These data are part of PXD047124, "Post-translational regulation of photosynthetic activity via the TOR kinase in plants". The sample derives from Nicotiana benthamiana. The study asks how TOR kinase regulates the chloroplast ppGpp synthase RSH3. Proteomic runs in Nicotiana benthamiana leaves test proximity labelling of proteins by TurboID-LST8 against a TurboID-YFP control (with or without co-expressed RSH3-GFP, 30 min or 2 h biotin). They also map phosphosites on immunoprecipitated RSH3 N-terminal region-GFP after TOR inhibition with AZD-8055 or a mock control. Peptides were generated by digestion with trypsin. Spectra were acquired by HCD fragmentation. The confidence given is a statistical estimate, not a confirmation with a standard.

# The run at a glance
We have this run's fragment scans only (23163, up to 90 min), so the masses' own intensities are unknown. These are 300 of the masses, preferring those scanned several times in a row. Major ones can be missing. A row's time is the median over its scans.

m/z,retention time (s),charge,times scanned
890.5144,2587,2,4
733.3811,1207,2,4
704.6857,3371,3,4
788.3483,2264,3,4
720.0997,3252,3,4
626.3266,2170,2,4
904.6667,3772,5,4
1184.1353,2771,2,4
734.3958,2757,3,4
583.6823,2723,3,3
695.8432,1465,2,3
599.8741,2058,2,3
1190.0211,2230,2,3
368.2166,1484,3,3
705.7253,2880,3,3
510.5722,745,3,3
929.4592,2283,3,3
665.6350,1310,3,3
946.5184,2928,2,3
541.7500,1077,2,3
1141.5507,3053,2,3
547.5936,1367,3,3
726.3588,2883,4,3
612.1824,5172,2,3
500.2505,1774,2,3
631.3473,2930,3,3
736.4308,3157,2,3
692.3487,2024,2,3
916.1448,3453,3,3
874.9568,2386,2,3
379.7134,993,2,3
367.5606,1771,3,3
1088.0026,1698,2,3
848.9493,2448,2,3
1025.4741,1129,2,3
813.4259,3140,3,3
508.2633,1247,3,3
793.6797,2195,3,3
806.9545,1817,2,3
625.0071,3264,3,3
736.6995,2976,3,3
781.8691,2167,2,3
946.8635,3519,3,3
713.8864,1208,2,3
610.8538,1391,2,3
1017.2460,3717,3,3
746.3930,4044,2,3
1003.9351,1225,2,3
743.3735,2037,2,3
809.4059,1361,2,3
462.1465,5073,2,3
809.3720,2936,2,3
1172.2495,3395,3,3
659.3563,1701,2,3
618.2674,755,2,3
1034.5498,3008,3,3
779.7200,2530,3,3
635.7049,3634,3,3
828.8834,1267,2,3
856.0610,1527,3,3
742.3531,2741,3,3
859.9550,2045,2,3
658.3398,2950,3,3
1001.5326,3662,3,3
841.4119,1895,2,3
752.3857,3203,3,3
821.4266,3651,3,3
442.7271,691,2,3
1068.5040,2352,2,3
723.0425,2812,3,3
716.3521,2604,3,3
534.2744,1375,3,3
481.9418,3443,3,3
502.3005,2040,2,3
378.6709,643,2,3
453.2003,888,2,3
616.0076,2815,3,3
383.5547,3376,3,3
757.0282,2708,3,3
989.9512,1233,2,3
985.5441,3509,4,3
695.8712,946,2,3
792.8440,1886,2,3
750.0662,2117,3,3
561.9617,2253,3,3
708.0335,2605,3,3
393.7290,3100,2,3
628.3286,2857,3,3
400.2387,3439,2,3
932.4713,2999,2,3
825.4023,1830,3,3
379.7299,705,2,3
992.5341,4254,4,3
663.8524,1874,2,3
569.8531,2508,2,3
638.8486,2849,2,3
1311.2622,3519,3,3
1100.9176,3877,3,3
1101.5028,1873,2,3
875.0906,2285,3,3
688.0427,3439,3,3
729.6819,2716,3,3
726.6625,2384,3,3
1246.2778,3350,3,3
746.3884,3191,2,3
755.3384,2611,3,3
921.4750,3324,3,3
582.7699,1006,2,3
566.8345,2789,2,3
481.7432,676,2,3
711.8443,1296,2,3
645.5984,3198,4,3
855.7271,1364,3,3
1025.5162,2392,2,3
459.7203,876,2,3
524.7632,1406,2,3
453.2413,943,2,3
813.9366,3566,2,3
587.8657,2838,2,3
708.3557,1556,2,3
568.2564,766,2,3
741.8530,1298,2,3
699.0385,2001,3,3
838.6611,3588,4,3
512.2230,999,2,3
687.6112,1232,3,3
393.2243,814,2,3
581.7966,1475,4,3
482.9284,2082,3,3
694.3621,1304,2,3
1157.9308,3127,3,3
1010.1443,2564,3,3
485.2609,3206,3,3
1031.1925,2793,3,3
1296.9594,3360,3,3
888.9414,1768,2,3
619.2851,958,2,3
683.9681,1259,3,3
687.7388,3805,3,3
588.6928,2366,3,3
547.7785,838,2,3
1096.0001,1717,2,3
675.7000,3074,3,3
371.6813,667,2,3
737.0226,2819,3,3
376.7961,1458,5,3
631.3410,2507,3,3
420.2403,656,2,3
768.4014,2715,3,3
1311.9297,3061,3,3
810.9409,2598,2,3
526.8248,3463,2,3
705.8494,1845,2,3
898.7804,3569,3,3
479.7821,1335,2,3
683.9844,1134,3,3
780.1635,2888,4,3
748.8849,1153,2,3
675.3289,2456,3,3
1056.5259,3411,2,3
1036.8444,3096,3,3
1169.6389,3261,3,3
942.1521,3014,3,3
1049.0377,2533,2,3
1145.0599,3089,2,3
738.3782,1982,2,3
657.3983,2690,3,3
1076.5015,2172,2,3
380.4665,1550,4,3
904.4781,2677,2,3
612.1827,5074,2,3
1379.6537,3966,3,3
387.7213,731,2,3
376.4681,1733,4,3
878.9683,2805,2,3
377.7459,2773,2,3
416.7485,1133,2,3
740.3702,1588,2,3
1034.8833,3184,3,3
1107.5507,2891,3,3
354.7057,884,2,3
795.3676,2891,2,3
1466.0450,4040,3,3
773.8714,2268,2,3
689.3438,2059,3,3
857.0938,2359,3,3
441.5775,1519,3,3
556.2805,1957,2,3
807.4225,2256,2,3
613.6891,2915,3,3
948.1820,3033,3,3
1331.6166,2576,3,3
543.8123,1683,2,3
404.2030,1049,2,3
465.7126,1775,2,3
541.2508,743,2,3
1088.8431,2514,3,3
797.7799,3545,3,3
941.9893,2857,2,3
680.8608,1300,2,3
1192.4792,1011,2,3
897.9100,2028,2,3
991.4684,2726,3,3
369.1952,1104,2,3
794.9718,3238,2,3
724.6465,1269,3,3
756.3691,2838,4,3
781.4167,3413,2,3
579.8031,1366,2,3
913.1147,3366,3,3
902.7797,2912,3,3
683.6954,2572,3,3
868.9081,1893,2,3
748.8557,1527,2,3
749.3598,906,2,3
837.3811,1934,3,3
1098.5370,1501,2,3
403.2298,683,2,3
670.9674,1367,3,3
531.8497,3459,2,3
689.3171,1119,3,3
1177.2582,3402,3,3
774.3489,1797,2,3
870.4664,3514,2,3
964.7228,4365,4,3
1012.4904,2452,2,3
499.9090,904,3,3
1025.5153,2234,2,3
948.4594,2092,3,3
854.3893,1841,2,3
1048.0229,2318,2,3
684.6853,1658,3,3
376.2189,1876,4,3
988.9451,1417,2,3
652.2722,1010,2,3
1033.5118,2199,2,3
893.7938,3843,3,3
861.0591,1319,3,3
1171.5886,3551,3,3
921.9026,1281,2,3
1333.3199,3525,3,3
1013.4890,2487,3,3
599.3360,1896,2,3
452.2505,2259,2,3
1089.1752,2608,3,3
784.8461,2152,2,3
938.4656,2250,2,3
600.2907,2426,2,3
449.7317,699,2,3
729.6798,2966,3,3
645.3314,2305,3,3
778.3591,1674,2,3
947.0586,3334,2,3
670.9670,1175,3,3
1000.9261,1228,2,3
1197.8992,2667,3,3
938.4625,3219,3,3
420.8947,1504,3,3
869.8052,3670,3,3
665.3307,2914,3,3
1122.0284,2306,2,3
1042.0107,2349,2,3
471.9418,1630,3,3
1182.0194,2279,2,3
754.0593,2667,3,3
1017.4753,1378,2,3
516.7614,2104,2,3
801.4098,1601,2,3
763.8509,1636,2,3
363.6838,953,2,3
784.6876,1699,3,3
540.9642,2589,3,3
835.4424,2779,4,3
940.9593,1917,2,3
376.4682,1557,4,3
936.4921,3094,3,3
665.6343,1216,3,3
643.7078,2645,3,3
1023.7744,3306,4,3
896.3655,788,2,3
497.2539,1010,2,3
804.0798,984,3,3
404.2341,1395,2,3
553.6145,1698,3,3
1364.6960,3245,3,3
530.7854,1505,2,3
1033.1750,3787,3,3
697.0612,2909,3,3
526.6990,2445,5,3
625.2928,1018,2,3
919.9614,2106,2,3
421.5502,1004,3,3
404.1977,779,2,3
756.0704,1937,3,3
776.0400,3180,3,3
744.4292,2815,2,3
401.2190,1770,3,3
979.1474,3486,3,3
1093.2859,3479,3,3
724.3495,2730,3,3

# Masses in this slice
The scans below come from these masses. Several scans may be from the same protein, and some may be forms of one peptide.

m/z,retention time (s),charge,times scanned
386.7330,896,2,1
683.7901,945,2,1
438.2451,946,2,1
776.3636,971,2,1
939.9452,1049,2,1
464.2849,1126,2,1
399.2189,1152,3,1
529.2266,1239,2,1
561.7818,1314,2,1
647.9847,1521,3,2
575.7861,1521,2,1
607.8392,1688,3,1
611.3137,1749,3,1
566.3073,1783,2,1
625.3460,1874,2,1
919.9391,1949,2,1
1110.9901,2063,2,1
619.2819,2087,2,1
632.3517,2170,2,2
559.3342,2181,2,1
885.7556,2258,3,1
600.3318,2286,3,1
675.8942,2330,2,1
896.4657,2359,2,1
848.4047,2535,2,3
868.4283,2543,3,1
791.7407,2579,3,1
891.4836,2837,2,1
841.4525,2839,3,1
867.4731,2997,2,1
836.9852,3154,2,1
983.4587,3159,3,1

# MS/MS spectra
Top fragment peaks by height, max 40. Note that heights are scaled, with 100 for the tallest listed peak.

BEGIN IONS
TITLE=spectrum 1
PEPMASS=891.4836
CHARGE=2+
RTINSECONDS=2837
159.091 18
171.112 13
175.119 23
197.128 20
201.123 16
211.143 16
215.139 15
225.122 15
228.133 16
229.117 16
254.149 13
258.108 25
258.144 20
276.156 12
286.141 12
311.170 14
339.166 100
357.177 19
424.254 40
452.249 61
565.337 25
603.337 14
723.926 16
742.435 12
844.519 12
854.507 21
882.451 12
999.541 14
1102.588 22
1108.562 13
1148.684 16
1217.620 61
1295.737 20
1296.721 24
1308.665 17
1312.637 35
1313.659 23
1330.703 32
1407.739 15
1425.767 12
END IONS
Likeliest peptide: (-17.03)-QINLLDEELKEVVEK 99%
Annotation:
* 197.128 = a2
* 201.123 = internal LD-28
* 225.122 = b2
* 228.133 = internal IN
* 229.117 = internal LD
* 258.144 = y2-18
* 276.156 = y2
* 311.170 = a3
* 339.166 = b3
* 424.254 = a4
* 452.249 = b4
* 565.337 = b5
* 603.337 = y5
* 844.519 = y7
* 1102.588 = y9
* 1217.620 = y10
* 1308.665 = b11
* 1313.659 = y11-17
* 1330.703 = y11
* 1407.739 = b12
* 1425.767 = y12-18

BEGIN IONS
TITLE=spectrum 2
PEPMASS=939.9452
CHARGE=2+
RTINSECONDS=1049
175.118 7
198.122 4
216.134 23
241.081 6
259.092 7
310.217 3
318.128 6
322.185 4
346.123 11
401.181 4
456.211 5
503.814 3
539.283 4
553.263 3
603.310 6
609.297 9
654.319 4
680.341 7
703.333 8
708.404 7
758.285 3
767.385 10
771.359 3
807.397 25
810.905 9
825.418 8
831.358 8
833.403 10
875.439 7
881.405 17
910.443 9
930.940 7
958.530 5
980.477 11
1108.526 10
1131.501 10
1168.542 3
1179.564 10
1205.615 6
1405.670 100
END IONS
Likeliest peptide: (+42.01)-SESKPEAQVSNAPSYSR 99%
Annotation:
* 175.118 = y1
* 198.122 = internal SK-18
* 216.134 = internal SK
* 241.081 = b2-18
* 259.092 = b2
* 318.128 = a3
* 346.123 = b3
* 456.211 = b4-18
* 553.263 = b5-18
* 609.297 = y5
* 680.341 = y6
* 703.333 = y13^2
* 767.385 = y14^2
* 771.359 = b7
* 810.905 = y15^2
* 875.439 = y16^2
* 881.405 = y8
* 930.940 = precursor-18^2
* 980.477 = y9
* 1108.526 = y10
* 1179.564 = y11
* 1405.670 = y13

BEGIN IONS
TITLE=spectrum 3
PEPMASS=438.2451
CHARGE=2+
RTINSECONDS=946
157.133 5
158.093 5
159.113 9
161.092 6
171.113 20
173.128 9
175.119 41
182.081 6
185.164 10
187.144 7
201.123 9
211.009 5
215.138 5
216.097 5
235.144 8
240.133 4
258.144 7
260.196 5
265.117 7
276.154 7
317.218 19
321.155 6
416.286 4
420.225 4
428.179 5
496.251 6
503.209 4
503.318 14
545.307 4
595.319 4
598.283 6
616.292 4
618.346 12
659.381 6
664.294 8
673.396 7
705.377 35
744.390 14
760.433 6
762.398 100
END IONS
Likeliest peptide: LGSDSVGIK 99%
Annotation:
* 171.113 = b2
* 240.133 = b3-18
* 258.144 = b3
* 260.196 = y2
* 317.218 = y3
* 416.286 = y4
* 503.318 = y5
* 598.283 = b7-18
* 616.292 = b7
* 618.346 = y6
* 705.377 = y7
* 744.390 = y8-18
* 762.398 = y8

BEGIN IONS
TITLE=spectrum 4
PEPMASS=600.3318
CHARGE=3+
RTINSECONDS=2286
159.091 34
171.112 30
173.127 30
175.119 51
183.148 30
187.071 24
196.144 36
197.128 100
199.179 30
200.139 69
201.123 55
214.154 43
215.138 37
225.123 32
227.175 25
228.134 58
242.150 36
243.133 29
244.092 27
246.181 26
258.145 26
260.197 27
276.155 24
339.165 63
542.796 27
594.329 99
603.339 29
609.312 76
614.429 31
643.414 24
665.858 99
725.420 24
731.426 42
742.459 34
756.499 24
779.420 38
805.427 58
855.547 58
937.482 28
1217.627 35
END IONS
Compared with scan 1, this peptide measures about 17.02 Da heavier. The peaks in common include that scan's y2, y5 and y10. Shifted by that mass: scan 1's b2 to 242.150.
Likeliest peptide: QINLLDEELKEVVEK 90%
Annotation:
* 214.154 = a2
* 225.123 = b2-17
* 242.150 = b2
* 258.145 = y2-18
* 276.155 = y2
* 339.165 = b3-17
* 542.796 = y9-18^2
* 594.329 = precursor-18^3
* 603.339 = y5
* 609.312 = y10^2
* 665.858 = y11^2
* 731.426 = y6
* 779.420 = y13^2
* 1217.627 = y10

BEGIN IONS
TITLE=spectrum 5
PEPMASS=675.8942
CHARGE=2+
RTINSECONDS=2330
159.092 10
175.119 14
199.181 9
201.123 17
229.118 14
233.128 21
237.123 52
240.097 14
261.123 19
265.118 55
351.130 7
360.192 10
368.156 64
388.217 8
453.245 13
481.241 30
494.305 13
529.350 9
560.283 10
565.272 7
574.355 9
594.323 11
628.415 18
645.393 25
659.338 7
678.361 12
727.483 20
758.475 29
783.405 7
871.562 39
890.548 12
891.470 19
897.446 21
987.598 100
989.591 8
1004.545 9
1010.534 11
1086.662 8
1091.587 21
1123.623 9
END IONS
Likeliest peptide: TYVPYVVAGIIR 99%
Annotation:
* 175.119 = y1
* 237.123 = a2
* 265.118 = b2
* 360.192 = internal YVP
* 494.305 = y9^2
* 529.350 = y5
* 628.415 = y6
* 727.483 = y7
* 890.548 = y8
* 987.598 = y9
* 1086.662 = y10

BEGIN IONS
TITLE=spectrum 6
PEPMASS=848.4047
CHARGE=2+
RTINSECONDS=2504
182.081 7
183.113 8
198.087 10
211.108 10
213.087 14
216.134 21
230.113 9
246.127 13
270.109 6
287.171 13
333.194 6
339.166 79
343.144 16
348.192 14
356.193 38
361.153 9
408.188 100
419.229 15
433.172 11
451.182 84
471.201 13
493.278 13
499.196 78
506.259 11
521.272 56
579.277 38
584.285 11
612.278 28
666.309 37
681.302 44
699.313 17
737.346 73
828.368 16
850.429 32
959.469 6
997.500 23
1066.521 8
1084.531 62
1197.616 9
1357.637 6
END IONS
Likeliest peptide: unknown

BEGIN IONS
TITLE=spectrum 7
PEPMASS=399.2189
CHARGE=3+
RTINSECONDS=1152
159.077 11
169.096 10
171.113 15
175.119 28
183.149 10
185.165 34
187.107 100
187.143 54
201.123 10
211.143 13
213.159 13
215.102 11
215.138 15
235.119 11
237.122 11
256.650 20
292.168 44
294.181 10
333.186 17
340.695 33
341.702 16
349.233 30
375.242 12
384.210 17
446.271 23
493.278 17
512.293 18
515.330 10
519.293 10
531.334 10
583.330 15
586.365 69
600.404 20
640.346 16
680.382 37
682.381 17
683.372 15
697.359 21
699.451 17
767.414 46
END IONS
Likeliest peptide: DVTISPHISAR 99%
Annotation:
* 159.077 = internal SA
* 175.119 = y1
* 187.107 = a2
* 187.143 = internal TI-28
* 201.123 = internal VT
* 215.102 = b2
* 215.138 = internal TI
* 235.119 = internal PH
* 292.168 = y5^2
* 333.186 = y3
* 340.695 = y6^2
* 384.210 = y7^2
* 446.271 = y4
* 583.330 = y5
* 680.382 = y6
* 767.414 = y7

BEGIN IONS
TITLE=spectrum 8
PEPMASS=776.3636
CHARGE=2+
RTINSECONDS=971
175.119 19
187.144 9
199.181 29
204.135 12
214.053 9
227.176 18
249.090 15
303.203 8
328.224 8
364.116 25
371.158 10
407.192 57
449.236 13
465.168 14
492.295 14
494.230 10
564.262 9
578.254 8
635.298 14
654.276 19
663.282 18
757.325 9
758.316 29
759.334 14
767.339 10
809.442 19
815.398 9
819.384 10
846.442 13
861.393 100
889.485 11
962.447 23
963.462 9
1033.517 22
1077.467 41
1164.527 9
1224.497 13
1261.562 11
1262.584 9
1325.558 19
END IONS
Likeliest peptide: LITM(+15.99)DTPEADGSSAK 99%
Annotation:
* 199.181 = a2
* 227.176 = b2
* 249.090 = internal TM(+15.99)
* 328.224 = b3
* 364.116 = internal TM(+15.99)D
* 449.236 = y5
* 465.168 = internal TM(+15.99)DT
* 564.262 = y6
* 635.298 = y7
* 654.276 = y13-18^2
* 663.282 = y13^2
* 861.393 = y9
* 962.447 = y10
* 1077.467 = y11
* 1224.497 = y12
* 1261.562 = y13-64
* 1325.558 = y13

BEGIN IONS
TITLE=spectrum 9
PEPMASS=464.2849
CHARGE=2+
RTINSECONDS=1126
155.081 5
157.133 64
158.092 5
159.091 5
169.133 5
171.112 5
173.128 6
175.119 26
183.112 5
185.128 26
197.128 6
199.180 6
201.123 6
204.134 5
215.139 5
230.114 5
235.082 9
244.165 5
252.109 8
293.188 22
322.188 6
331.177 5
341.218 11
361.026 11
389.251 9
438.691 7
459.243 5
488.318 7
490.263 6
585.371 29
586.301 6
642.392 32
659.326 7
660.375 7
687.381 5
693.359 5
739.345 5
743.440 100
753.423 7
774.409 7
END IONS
Likeliest peptide: AITGPVITR 99%
Annotation:
* 155.081 = internal GP
* 157.133 = a2
* 158.092 = y1-17
* 169.133 = internal PV-28
* 175.119 = y1
* 185.128 = b2
* 197.128 = internal PV
* 215.139 = internal IT
* 293.188 = y5^2
* 389.251 = y3
* 488.318 = y4
* 585.371 = y5
* 642.392 = y6
* 743.440 = y7

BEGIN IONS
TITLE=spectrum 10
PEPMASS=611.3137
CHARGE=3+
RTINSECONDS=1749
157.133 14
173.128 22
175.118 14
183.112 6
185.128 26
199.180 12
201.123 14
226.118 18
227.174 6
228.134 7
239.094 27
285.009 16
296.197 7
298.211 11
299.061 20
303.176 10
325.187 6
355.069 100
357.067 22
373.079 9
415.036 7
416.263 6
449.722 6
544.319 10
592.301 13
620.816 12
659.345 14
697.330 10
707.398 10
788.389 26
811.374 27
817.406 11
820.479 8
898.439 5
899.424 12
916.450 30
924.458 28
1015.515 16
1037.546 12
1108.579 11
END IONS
Likeliest peptide: LSIYDPQVQEDQIQR 99%
Annotation:
* 173.128 = a2
* 175.118 = y1
* 183.112 = b2-18
* 201.123 = b2
* 296.197 = b3-18
* 303.176 = y2
* 325.187 = internal PQV
* 416.263 = y3
* 449.722 = y7-18^2
* 544.319 = y4
* 592.301 = b5
* 620.816 = y10^2
* 659.345 = y5
* 788.389 = y6
* 817.406 = b7
* 898.439 = y7-18
* 899.424 = y7-17
* 916.450 = y7
* 1015.515 = y8
Probably co-isolated: IAILNANYMAK/2 at m/z 611.34, with b2 185.128, b3 298.211, y6 697.330, y7 811.374, y8 924.458, y9 1037.546, y10 1108.579

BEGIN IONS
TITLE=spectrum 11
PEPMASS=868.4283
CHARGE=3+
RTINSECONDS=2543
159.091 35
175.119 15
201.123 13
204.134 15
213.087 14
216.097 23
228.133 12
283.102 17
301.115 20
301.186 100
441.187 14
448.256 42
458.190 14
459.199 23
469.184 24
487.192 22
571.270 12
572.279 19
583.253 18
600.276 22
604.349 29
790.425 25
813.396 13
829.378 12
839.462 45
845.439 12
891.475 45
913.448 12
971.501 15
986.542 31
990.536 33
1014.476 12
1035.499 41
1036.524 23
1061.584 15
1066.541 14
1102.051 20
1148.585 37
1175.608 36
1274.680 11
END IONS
Likeliest peptide: EGNWISNANQTNVNAVTWGVFPGK 99%
Annotation:
* 159.091 = W immonium
* 201.123 = internal IS
* 204.134 = y2
* 216.097 = internal TN
* 283.102 = b3-18
* 301.115 = b3
* 301.186 = y3
* 448.256 = y4
* 459.199 = a4
* 469.184 = b4-18
* 487.192 = b4
* 572.279 = a5
* 583.253 = b5-17
* 600.276 = b5
* 604.349 = y6
* 790.425 = y7
* 891.475 = y8
* 990.536 = y9
* 1061.584 = y10
* 1175.608 = y11
* 1274.680 = y12

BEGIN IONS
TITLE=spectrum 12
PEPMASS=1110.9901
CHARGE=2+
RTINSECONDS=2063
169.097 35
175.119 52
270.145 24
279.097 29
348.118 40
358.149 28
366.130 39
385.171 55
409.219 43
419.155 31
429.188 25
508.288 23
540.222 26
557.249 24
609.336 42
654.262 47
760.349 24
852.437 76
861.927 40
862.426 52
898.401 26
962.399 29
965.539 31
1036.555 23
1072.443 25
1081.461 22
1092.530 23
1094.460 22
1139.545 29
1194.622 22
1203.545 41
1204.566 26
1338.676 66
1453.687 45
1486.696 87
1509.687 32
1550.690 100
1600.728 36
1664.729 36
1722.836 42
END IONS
Likeliest peptide: WGNAQNPSYGALSDYQFM(+15.99)R 90%
Annotation:
* 175.119 = y1
* 348.118 = internal SDY-18
* 358.149 = b3
* 366.130 = internal SDY
* 429.188 = b4
* 540.222 = b5-17
* 557.249 = b5
* 654.262 = b6-17
* 760.349 = y5
* 898.401 = y7-64
* 962.399 = y7
* 1139.545 = y10-64
* 1203.545 = y10
* 1486.696 = y13-64
* 1550.690 = y13
* 1600.728 = y14-64
* 1664.729 = y14

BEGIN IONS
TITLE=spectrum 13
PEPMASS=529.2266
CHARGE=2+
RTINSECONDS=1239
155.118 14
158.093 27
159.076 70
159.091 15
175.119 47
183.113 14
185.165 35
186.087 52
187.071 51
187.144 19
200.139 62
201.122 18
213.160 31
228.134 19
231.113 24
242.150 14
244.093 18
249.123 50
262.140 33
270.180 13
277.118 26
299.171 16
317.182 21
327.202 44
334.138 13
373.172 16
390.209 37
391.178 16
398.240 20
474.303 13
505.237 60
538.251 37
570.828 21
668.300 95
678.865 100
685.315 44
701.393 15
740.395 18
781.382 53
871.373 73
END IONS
Likeliest peptide: GEGEFFEDK 99%
Annotation:
* 159.076 = a2
* 187.071 = b2
* 244.093 = b3
* 262.140 = y2
* 334.138 = internal GEF
* 373.172 = y3-18
* 391.178 = y3
* 538.251 = y4
* 685.315 = y5

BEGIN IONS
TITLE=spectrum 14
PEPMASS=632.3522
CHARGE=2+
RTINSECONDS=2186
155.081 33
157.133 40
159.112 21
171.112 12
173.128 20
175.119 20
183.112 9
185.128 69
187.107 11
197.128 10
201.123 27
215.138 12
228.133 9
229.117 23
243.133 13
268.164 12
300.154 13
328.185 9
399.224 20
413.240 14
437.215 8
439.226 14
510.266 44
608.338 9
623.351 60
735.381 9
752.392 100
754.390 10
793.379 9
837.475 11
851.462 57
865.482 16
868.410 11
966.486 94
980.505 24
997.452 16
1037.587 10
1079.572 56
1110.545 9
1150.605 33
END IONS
Likeliest peptide: LALDVEIATYR 90%
Annotation:
* 157.133 = a2
* 175.119 = y1
* 185.128 = b2
* 201.123 = internal LD-28
* 215.138 = internal EI-28
* 229.117 = internal LD
* 243.133 = internal EI
* 300.154 = internal ALD
* 328.185 = internal LDV
* 399.224 = internal ALDV
* 413.240 = b4
* 439.226 = y3
* 510.266 = y4
* 623.351 = y5
* 752.392 = y6
* 851.462 = y7
* 966.486 = y8
* 1079.572 = y9
* 1150.605 = y10

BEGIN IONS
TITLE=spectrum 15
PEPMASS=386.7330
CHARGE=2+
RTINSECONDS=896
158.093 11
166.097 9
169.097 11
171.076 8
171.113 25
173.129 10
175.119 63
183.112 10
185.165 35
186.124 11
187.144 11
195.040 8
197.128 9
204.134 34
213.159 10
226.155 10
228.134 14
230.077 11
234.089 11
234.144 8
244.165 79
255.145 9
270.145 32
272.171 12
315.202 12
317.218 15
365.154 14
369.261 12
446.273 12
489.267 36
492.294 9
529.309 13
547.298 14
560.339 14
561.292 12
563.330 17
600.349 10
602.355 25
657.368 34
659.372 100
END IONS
Likeliest peptide: LGLSSAPK 99%
Annotation:
* 171.113 = b2
* 226.155 = y2-18
* 244.165 = y2
* 315.202 = y3
* 489.267 = y5
* 602.355 = y6
* 659.372 = y7

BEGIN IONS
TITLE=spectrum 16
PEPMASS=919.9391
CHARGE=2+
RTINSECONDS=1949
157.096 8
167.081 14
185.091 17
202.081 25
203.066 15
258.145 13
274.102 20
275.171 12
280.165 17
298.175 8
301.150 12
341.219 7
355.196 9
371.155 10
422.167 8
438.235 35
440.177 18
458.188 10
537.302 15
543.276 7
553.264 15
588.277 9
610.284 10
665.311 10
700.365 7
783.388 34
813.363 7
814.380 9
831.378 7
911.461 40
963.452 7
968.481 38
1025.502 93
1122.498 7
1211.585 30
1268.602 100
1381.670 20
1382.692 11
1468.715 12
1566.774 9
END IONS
Likeliest peptide: SDAPSIGWGGPGGYVYQK 99%
Annotation:
* 157.096 = internal PS-28
* 167.081 = internal PS-18
* 185.091 = internal PS
* 203.066 = b2
* 258.145 = y2-17
* 274.102 = b3
* 275.171 = y2
* 280.165 = internal PSI-18
* 298.175 = internal PSI
* 355.196 = internal PSIG
* 371.155 = b4
* 438.235 = y3
* 440.177 = b5-18
* 458.188 = b5
* 537.302 = y4
* 553.264 = b6-18
* 610.284 = b7-18
* 700.365 = y5
* 783.388 = y15^2
* 814.380 = b8
* 911.461 = y8
* 968.481 = y9
* 1025.502 = y10
* 1211.585 = y11
* 1268.602 = y12
* 1468.715 = y14

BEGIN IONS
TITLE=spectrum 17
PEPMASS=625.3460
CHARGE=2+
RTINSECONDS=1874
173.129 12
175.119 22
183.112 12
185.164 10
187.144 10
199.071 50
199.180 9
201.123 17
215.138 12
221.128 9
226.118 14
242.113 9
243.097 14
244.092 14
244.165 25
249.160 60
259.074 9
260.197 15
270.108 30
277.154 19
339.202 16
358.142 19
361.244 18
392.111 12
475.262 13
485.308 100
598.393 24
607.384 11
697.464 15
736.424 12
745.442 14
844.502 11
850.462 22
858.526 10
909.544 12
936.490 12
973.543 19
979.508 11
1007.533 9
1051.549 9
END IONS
Likeliest peptide: YLEM(+15.99)VIPQIK 50%; YLEM(+15.99)VLPQIK 50%
Annotation, assuming the first:
* 249.160 = a2
* 260.197 = y2
* 277.154 = b2
* 339.202 = internal IPQ
* 485.308 = y4
* 598.393 = y5
* 697.464 = y6
* 844.502 = y7
* 909.544 = y8-64
* 973.543 = y8

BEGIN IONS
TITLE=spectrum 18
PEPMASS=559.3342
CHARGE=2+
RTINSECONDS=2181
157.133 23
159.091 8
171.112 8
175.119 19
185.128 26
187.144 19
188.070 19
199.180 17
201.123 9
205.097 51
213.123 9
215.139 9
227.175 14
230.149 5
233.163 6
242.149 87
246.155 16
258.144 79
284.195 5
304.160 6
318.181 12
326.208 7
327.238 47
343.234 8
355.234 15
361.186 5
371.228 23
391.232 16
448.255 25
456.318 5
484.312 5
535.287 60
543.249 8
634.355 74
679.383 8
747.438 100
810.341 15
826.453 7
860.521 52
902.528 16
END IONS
Likeliest peptide: SGLLLVSGPFK 99%
Annotation:
* 171.112 = internal GL
* 199.180 = internal LL-28
* 227.175 = internal LL
* 230.149 = a3
* 258.144 = b3
* 284.195 = internal GLL
* 343.234 = a4
* 371.228 = b4
* 391.232 = y3
* 448.255 = y4
* 456.318 = a5
* 484.312 = b5
* 535.287 = y5
* 634.355 = y6
* 747.438 = y7
* 860.521 = y8

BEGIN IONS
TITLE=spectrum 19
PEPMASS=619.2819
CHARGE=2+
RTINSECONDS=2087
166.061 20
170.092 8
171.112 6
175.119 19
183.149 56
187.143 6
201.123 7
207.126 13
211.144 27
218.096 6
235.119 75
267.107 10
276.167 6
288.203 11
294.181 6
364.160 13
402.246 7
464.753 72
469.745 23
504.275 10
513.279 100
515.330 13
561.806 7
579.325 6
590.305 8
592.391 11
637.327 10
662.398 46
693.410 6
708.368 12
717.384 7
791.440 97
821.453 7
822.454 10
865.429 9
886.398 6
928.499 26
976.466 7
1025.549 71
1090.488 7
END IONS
Likeliest peptide: FGFDEAFNYK 60%; another sequence or form 40%
Annotation:
* 886.398 = y7
* 1090.488 = y9

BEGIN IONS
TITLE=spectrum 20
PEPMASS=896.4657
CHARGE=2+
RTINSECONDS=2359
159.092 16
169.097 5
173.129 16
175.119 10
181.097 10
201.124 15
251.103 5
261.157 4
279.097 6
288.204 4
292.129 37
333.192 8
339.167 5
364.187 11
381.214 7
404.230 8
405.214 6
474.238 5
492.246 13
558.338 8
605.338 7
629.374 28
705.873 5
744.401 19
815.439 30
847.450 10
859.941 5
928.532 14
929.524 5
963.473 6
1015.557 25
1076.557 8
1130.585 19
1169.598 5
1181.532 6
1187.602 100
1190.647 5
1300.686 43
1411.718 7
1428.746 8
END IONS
Likeliest peptide: SLYQLGDSLADAGNVIR 99%
Annotation:
* 173.129 = a2
* 175.119 = y1
* 201.124 = b2
* 288.204 = y2
* 292.129 = internal YQ
* 364.187 = b3
* 405.214 = internal LYQ
* 474.238 = b4-18
* 492.246 = b4
* 558.338 = y5
* 629.374 = y6
* 705.873 = y14-18^2
* 744.401 = y7
* 815.439 = y8
* 928.532 = y9
* 1015.557 = y10
* 1130.585 = y11
* 1169.598 = y12-18
* 1187.602 = y12
* 1300.686 = y13
* 1411.718 = y14-17
* 1428.746 = y14

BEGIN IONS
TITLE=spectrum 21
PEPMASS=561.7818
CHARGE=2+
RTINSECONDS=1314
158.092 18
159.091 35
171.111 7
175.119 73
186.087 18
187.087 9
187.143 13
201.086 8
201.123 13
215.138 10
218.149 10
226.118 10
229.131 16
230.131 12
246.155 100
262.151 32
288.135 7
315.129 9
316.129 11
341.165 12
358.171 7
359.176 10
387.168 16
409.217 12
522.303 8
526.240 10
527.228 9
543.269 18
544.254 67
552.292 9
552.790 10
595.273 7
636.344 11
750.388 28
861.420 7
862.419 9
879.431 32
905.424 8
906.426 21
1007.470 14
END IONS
Likeliest peptide: GSVENNLFSR 99%
Annotation:
* 158.092 = y1-17
* 175.119 = y1
* 226.118 = b3-18
* 262.151 = y2
* 409.217 = y3
* 522.303 = y4
* 636.344 = y5
* 750.388 = y6
* 879.431 = y7

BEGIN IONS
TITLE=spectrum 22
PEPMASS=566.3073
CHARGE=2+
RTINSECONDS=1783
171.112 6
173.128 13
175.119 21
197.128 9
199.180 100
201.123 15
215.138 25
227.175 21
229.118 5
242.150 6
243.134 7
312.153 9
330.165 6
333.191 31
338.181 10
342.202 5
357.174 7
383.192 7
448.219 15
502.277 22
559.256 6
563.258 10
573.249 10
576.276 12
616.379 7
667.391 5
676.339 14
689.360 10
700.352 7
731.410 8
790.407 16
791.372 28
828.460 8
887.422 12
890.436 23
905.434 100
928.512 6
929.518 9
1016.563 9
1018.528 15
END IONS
Likeliest peptide: LIDTLQDWK 99%
Annotation:
* 197.128 = internal TL-18
* 199.180 = a2
* 201.123 = internal ID-28
* 215.138 = internal TL
* 227.175 = b2
* 229.118 = internal ID
* 242.150 = internal LQ
* 312.153 = internal IDT-18
* 330.165 = internal IDT
* 333.191 = y2
* 342.202 = b3
* 357.174 = internal LQD
* 448.219 = y3
* 559.256 = y4-17
* 576.276 = y4
* 689.360 = y5
* 790.407 = y6
* 887.422 = y7-18
* 905.434 = y7
Probably co-isolated: EIVDLC(+57.02)LDR/2 at m/z 566.79, with y1 175.119, b2 243.134, y4 563.258, y5 676.339, y6 791.372, y7 890.436

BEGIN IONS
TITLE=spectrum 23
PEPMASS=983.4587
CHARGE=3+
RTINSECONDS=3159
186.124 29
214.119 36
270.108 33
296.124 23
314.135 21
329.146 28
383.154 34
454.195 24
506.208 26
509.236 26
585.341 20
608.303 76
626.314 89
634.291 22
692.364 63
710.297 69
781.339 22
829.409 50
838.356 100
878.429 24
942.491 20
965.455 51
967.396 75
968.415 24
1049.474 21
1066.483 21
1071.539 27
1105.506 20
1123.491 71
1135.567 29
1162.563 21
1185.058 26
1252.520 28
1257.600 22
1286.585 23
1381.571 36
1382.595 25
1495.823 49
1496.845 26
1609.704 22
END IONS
Likeliest peptide: NVDPTVPIFNLEDIEEGVEGAGFDDEK 99%
Annotation:
* 186.124 = a2
* 214.119 = b2
* 296.124 = internal DPT-18
* 314.135 = internal DPT
* 329.146 = b3
* 506.208 = y4
* 509.236 = b5-18
* 585.341 = internal PIFNL
* 608.303 = b6-18
* 626.314 = b6
* 710.297 = y6
* 781.339 = y7
* 838.356 = y8
* 967.396 = y9
* 1066.483 = y10
* 1123.491 = y11
* 1252.520 = y12
* 1381.571 = y13
* 1609.704 = y15
Probably co-isolated: YLGPFSGESPSYLTGEFPGDYGWDTAGLSADPETFAK/4 at m/z 983.20, with y6 692.364, y8 878.429, y9 965.455, y11 1135.567

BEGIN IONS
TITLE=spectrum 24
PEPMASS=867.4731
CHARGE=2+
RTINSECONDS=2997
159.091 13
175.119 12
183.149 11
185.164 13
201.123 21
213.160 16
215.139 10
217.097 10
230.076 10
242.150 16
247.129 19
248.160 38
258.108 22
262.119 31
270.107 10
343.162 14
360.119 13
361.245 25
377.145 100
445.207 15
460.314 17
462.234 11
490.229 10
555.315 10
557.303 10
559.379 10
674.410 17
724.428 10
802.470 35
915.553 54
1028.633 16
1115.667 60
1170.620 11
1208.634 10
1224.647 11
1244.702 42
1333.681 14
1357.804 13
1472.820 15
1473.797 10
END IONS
Likeliest peptide: unidentified

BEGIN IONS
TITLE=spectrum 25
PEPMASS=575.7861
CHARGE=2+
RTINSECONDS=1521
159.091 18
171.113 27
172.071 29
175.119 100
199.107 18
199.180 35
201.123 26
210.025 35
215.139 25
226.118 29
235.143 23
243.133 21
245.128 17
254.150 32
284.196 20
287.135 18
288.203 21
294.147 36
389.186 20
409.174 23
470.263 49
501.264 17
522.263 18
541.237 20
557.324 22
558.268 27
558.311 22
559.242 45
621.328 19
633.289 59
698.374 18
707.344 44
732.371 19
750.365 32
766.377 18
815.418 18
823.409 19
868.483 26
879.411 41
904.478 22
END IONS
Likeliest peptide: GTLEEVIDM(+15.99)K 99%
Annotation:
* 254.150 = b3-18
* 294.147 = y2
* 409.174 = y3
* 522.263 = y4
* 621.328 = y5
* 750.365 = y6
* 815.418 = y7-64
* 879.411 = y7

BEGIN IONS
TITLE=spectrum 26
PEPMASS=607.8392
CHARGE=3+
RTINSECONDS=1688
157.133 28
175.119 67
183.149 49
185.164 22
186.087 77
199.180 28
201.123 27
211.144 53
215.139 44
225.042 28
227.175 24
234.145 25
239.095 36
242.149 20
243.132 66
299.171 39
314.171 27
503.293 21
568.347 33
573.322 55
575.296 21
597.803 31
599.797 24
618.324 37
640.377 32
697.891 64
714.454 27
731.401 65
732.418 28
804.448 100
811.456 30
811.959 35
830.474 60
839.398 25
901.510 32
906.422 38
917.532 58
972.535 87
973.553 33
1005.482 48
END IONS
Likeliest peptide: unidentified

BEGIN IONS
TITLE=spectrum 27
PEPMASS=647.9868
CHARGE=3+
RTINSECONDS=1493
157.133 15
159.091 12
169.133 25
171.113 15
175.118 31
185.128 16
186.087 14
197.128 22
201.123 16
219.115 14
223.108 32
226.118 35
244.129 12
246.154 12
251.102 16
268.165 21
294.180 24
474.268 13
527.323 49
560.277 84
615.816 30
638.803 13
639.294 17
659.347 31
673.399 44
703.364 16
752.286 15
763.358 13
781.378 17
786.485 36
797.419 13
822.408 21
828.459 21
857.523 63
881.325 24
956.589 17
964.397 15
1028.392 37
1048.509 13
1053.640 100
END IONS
Likeliest peptide: SYIQELSTTGVSDEERK 60%; another sequence or form 40%
Annotation:
* 223.108 = a2
* 251.102 = b2
* 763.358 = y6
* 781.378 = y14-17^2
Probably co-isolated: DKPVALSIVQAR/2 at m/z 648.89, with y1 175.118, b2 244.129, y2 246.154, y6 673.399, y7 786.485, y8 857.523, y9 956.589, y10 1053.640

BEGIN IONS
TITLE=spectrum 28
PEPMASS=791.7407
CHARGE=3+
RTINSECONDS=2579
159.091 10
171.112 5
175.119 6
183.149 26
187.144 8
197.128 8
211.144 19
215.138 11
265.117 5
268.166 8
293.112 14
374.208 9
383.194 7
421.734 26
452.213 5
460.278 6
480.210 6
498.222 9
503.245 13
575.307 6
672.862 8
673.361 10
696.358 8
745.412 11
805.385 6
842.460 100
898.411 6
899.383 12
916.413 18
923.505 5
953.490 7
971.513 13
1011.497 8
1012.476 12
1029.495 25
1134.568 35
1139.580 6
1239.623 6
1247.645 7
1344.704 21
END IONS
Likeliest peptide: ITAWNSDQLPIYEPGLDDVVK 99%
Annotation:
* 159.091 = W immonium
* 171.112 = internal GL
* 183.149 = internal LP-28
* 187.144 = a2
* 197.128 = b2-18
* 211.144 = internal LP
* 215.138 = b2
* 265.117 = internal YE-28
* 268.166 = b3-18
* 293.112 = internal YE
* 374.208 = internal PIY
* 383.194 = internal PGLD
* 421.734 = y8^2
* 460.278 = y4
* 498.222 = internal PGLDD
* 575.307 = y5
* 672.862 = y12^2
* 673.361 = y12^2 13C
* 745.412 = y7
* 842.460 = y8
* 898.411 = b8-18
* 899.383 = b8-17
* 916.413 = b8
* 953.490 = y9-18
* 971.513 = y9
* 1011.497 = b9-18
* 1012.476 = b9-17
* 1029.495 = b9
* 1134.568 = y10
* 1239.623 = b11
* 1247.645 = y11
* 1344.704 = y12

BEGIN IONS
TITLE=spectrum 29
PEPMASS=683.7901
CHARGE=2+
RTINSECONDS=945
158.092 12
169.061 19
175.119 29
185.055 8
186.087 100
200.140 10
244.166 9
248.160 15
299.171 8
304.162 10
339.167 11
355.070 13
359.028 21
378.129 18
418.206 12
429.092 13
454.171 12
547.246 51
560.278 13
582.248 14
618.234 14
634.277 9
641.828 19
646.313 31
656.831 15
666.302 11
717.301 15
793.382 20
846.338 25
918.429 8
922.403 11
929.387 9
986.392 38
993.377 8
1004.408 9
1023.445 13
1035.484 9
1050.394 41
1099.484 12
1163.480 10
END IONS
Likeliest peptide: DSELM(+15.99)EEVNER 75%; another sequence or form 25%
Annotation:
* 158.092 = y1-17
* 175.119 = y1
* 185.055 = b2-18
* 304.162 = y2
* 418.206 = y3
* 646.313 = y5
* 922.403 = y7
* 1035.484 = y8

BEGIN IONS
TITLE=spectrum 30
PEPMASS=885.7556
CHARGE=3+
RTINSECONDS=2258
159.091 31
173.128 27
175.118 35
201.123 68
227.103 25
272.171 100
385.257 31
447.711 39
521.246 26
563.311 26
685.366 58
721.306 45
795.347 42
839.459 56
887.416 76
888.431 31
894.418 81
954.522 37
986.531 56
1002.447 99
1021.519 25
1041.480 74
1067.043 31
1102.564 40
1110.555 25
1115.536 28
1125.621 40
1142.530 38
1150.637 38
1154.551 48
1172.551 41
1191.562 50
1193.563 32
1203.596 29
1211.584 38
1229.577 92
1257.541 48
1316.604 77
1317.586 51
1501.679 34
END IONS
Likeliest peptide: DHPGM(+15.99)IQVFLGQSGGLDSDGNELPR 98%
Annotation:
* 175.118 = y1
* 272.171 = y2
* 385.257 = y3
* 447.711 = b8^2
* 521.246 = b9^2
* 685.366 = y6
* 795.347 = b7
* 887.416 = y8
* 894.418 = b8
* 1002.447 = y9
* 1041.480 = b9
* 1115.536 = y10
* 1154.551 = b10
* 1172.551 = y11
* 1193.563 = b11-18
* 1211.584 = b11
* 1229.577 = y12
* 1316.604 = y13
* 1501.679 = y15

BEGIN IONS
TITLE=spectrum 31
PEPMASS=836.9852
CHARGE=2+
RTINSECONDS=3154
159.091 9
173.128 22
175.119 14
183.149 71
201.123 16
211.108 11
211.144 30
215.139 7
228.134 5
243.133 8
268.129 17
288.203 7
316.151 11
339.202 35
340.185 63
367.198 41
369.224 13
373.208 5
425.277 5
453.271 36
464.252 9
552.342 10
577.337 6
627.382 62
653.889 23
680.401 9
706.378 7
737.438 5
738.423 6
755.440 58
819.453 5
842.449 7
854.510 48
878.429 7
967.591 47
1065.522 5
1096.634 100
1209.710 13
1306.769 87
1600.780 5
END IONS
Likeliest peptide: IN(-17.03)GVPIELVQPEILR 65%; another sequence or form 35%
Annotation:
* 175.119 = y1
* 183.149 = internal PI-28
* 211.108 = b2
* 211.144 = internal PI
* 215.139 = internal IE-28
* 228.134 = internal VQ
* 243.133 = internal IE
* 268.129 = b3
* 288.203 = y2
* 339.202 = a4
* 340.185 = internal PIE
* 367.198 = b4
* 453.271 = internal PIEL
* 464.252 = b5
* 552.342 = internal PIELV
* 577.337 = b6
* 627.382 = y5
* 653.889 = y11^2
* 680.401 = internal PIELVQ
* 706.378 = b7
* 755.440 = y6
* 819.453 = b8
* 854.510 = y7
* 967.591 = y8
* 1096.634 = y9
* 1209.710 = y10
* 1306.769 = y11

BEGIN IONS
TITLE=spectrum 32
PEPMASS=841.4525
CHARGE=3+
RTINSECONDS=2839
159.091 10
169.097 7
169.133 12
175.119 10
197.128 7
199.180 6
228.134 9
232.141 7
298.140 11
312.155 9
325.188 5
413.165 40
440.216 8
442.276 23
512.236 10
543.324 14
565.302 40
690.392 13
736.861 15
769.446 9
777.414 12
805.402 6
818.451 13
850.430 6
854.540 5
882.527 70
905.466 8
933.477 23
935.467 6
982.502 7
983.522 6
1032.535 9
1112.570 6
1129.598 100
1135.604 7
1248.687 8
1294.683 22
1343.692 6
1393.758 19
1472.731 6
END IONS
Likeliest peptide: KLLDELGIPAEDVPVDQFTPLGR 99%
Annotation:
* 169.097 = internal PA
* 169.133 = b3-18^2
* 175.119 = y1
* 197.128 = internal VP
* 232.141 = y2
* 298.140 = internal PAE
* 312.155 = internal DVP
* 413.165 = internal PAED
* 440.216 = internal PVDQ
* 442.276 = y4
* 512.236 = internal PAEDV
* 543.324 = y5
* 565.302 = y10^2
* 690.392 = y6
* 769.446 = b7
* 818.451 = y7
* 882.527 = b8
* 933.477 = y8
* 1112.570 = y10-17
* 1129.598 = y10
* 1294.683 = b12
* 1343.692 = y12
* 1393.758 = b13
* 1472.731 = y13

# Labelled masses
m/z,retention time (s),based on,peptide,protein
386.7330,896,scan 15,LGLSSAPK,SNAP25 homologous protein SNAP33 (A0A1U7YRJ0)
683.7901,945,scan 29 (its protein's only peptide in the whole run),DSELM(+15.99)EEVNER (uncertain),"Uncharacterized protein LOC107789128 isoform X1 (A0A1S3ZPU8), if the peptide is right (rests on one peptide)"
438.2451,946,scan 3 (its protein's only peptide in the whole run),LGSDSVGIK,Cytochrome b561 and DOMON domain-containing protein (A0A1U7WC68) (rests on one peptide)
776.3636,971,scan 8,LITM(+15.99)DTPEADGSSAK,Vacuolar-sorting receptor 3-like (A0A1U7V5D9)
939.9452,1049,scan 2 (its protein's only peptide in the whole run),(+42.01)-SESKPEAQVSNAPSYSR,3-ketoacyl-CoA synthase (A0A1U7YSS7) (rests on one peptide)
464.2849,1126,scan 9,AITGPVITR,SNAP25 homologous protein SNAP33 (A0A1U7YRJ0)
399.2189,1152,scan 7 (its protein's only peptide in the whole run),DVTISPHISAR,2-hydroxyisoflavanone dehydratase (A0A024AYA4) (rests on one peptide)
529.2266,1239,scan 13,GEGEFFEDK,60S ribosomal protein L6-like isoform X1 (A0A1U7WD54)
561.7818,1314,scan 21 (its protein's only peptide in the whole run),GSVENNLFSR,non-specific serine/threonine protein kinase (A0A1U7XFS3) (rests on one peptide)
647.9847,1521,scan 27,SYIQELSTTGVSDEERK (uncertain),"Selenoprotein O (A0A1U7YIG4), if the peptide is right"
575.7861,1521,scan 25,GTLEEVIDM(+15.99)K,isopentenyl-diphosphate Delta-isomerase (A0A1S4CQW2)
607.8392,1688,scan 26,not assigned,-
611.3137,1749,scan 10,LSIYDPQVQEDQIQR,UDP-glucose 6-dehydrogenase (A0A1U7V771)
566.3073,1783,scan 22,LIDTLQDWK,Haloacid dehalogenase-like hydrolase domain-containing protein At4g39970 (A0A1U7XEW9)
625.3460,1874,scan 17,YLEM(+15.99)VIPQIK (I or L uncertain),DBR
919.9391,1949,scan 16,SDAPSIGWGGPGGYVYQK,Methylenetetrahydrofolate reductase (A0A1S4DQY5)
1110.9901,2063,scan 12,WGNAQNPSYGALSDYQFM(+15.99)R,Methylenetetrahydrofolate reductase (A0A1S4DQY5)
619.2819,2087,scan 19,FGFDEAFNYK (uncertain),"DBR, if the peptide is right"
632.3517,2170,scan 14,LALDVEIATYR,"KRT2 of Homo sapiens (or a close relative), a contaminant"
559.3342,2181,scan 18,SGLLLVSGPFK,60S ribosomal protein L6-like isoform X1 (A0A1U7WD54)
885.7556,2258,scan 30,DHPGM(+15.99)IQVFLGQSGGLDSDGNELPR,Cellulose synthase (A0A1U7YBQ4)
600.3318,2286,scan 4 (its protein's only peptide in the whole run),QINLLDEELKEVVEK,Proton pump-interactor 1-like isoform X1 (A0A1U7USU9) (rests on one peptide)
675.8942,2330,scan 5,TYVPYVVAGIIR,Acetylajmalan esterase-like (A0A1S4DDL6)
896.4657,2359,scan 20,SLYQLGDSLADAGNVIR,Acetylajmalan esterase-like (A0A1S4DDL6)
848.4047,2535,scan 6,not assigned,-
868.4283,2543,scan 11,EGNWISNANQTNVNAVTWGVFPGK,a variant or close relative of Methylenetetrahydrofolate reductase (A0A1S4DQY5)
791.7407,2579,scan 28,ITAWNSDQLPIYEPGLDDVVK,UDP-glucose 6-dehydrogenase (A0A1U7V771)
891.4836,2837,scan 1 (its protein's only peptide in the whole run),(-17.03)-QINLLDEELKEVVEK,Proton pump-interactor 1-like isoform X1 (A0A1U7USU9) (rests on one peptide)
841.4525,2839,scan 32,KLLDELGIPAEDVPVDQFTPLGR,isopentenyl-diphosphate Delta-isomerase (A0A1S4CQW2)
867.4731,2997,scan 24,not assigned,-
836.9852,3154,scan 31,IN(-17.03)GVPIELVQPEILR (uncertain),"40S ribosomal protein S16 (A0A1U7VDB6), if the peptide is right"
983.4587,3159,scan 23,NVDPTVPIFNLEDIEEGVEGAGFDDEK,Cellulose synthase (A0A1U7YBQ4)

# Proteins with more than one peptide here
- Scans 5 and 20: 2 peptides of Acetylajmalan esterase-like (LOC107828499, A0A1S4DDL6, Nicotiana tabacum). These scans cover residues 36-52 and 194-205 of its 381 residues.
- Scans 9 and 15: 2 peptides of SNAP25 homologous protein SNAP33 (LOC104247503, A0A1U7YRJ0, Nicotiana sylvestris). These scans cover residues 186-194 and 211-218 of its 303 residues.
- Scans 10 and 28: 2 peptides of UDP-glucose 6-dehydrogenase (LOC104210395, A0A1U7V771, Nicotiana sylvestris). These scans cover residues 39-59 and 360-374 of its 480 residues.
- Scans 11, 12 and 16: 3 peptides of Methylenetetrahydrofolate reductase (LOC107832493, A0A1S4DQY5, Nicotiana tabacum) or of its close relatives.
- Scans 13 and 18: 2 peptides of 60S ribosomal protein L6-like isoform X1 (LOC104222608, A0A1U7WD54, Nicotiana sylvestris). These scans cover residues 111-121 and 168-176 of its 230 residues.
- Scans 23 and 30: 2 peptides of Cellulose synthase (LOC104245471, A0A1U7YBQ4, Nicotiana sylvestris). These scans cover residues 501-525 and 690-716 of its 1087 residues.
- Scans 25 and 32: 2 peptides of isopentenyl-diphosphate Delta-isomerase (LOC107821727, A0A1S4CQW2, Nicotiana tabacum). These scans cover residues 164-186 and 270-279 of its 285 residues.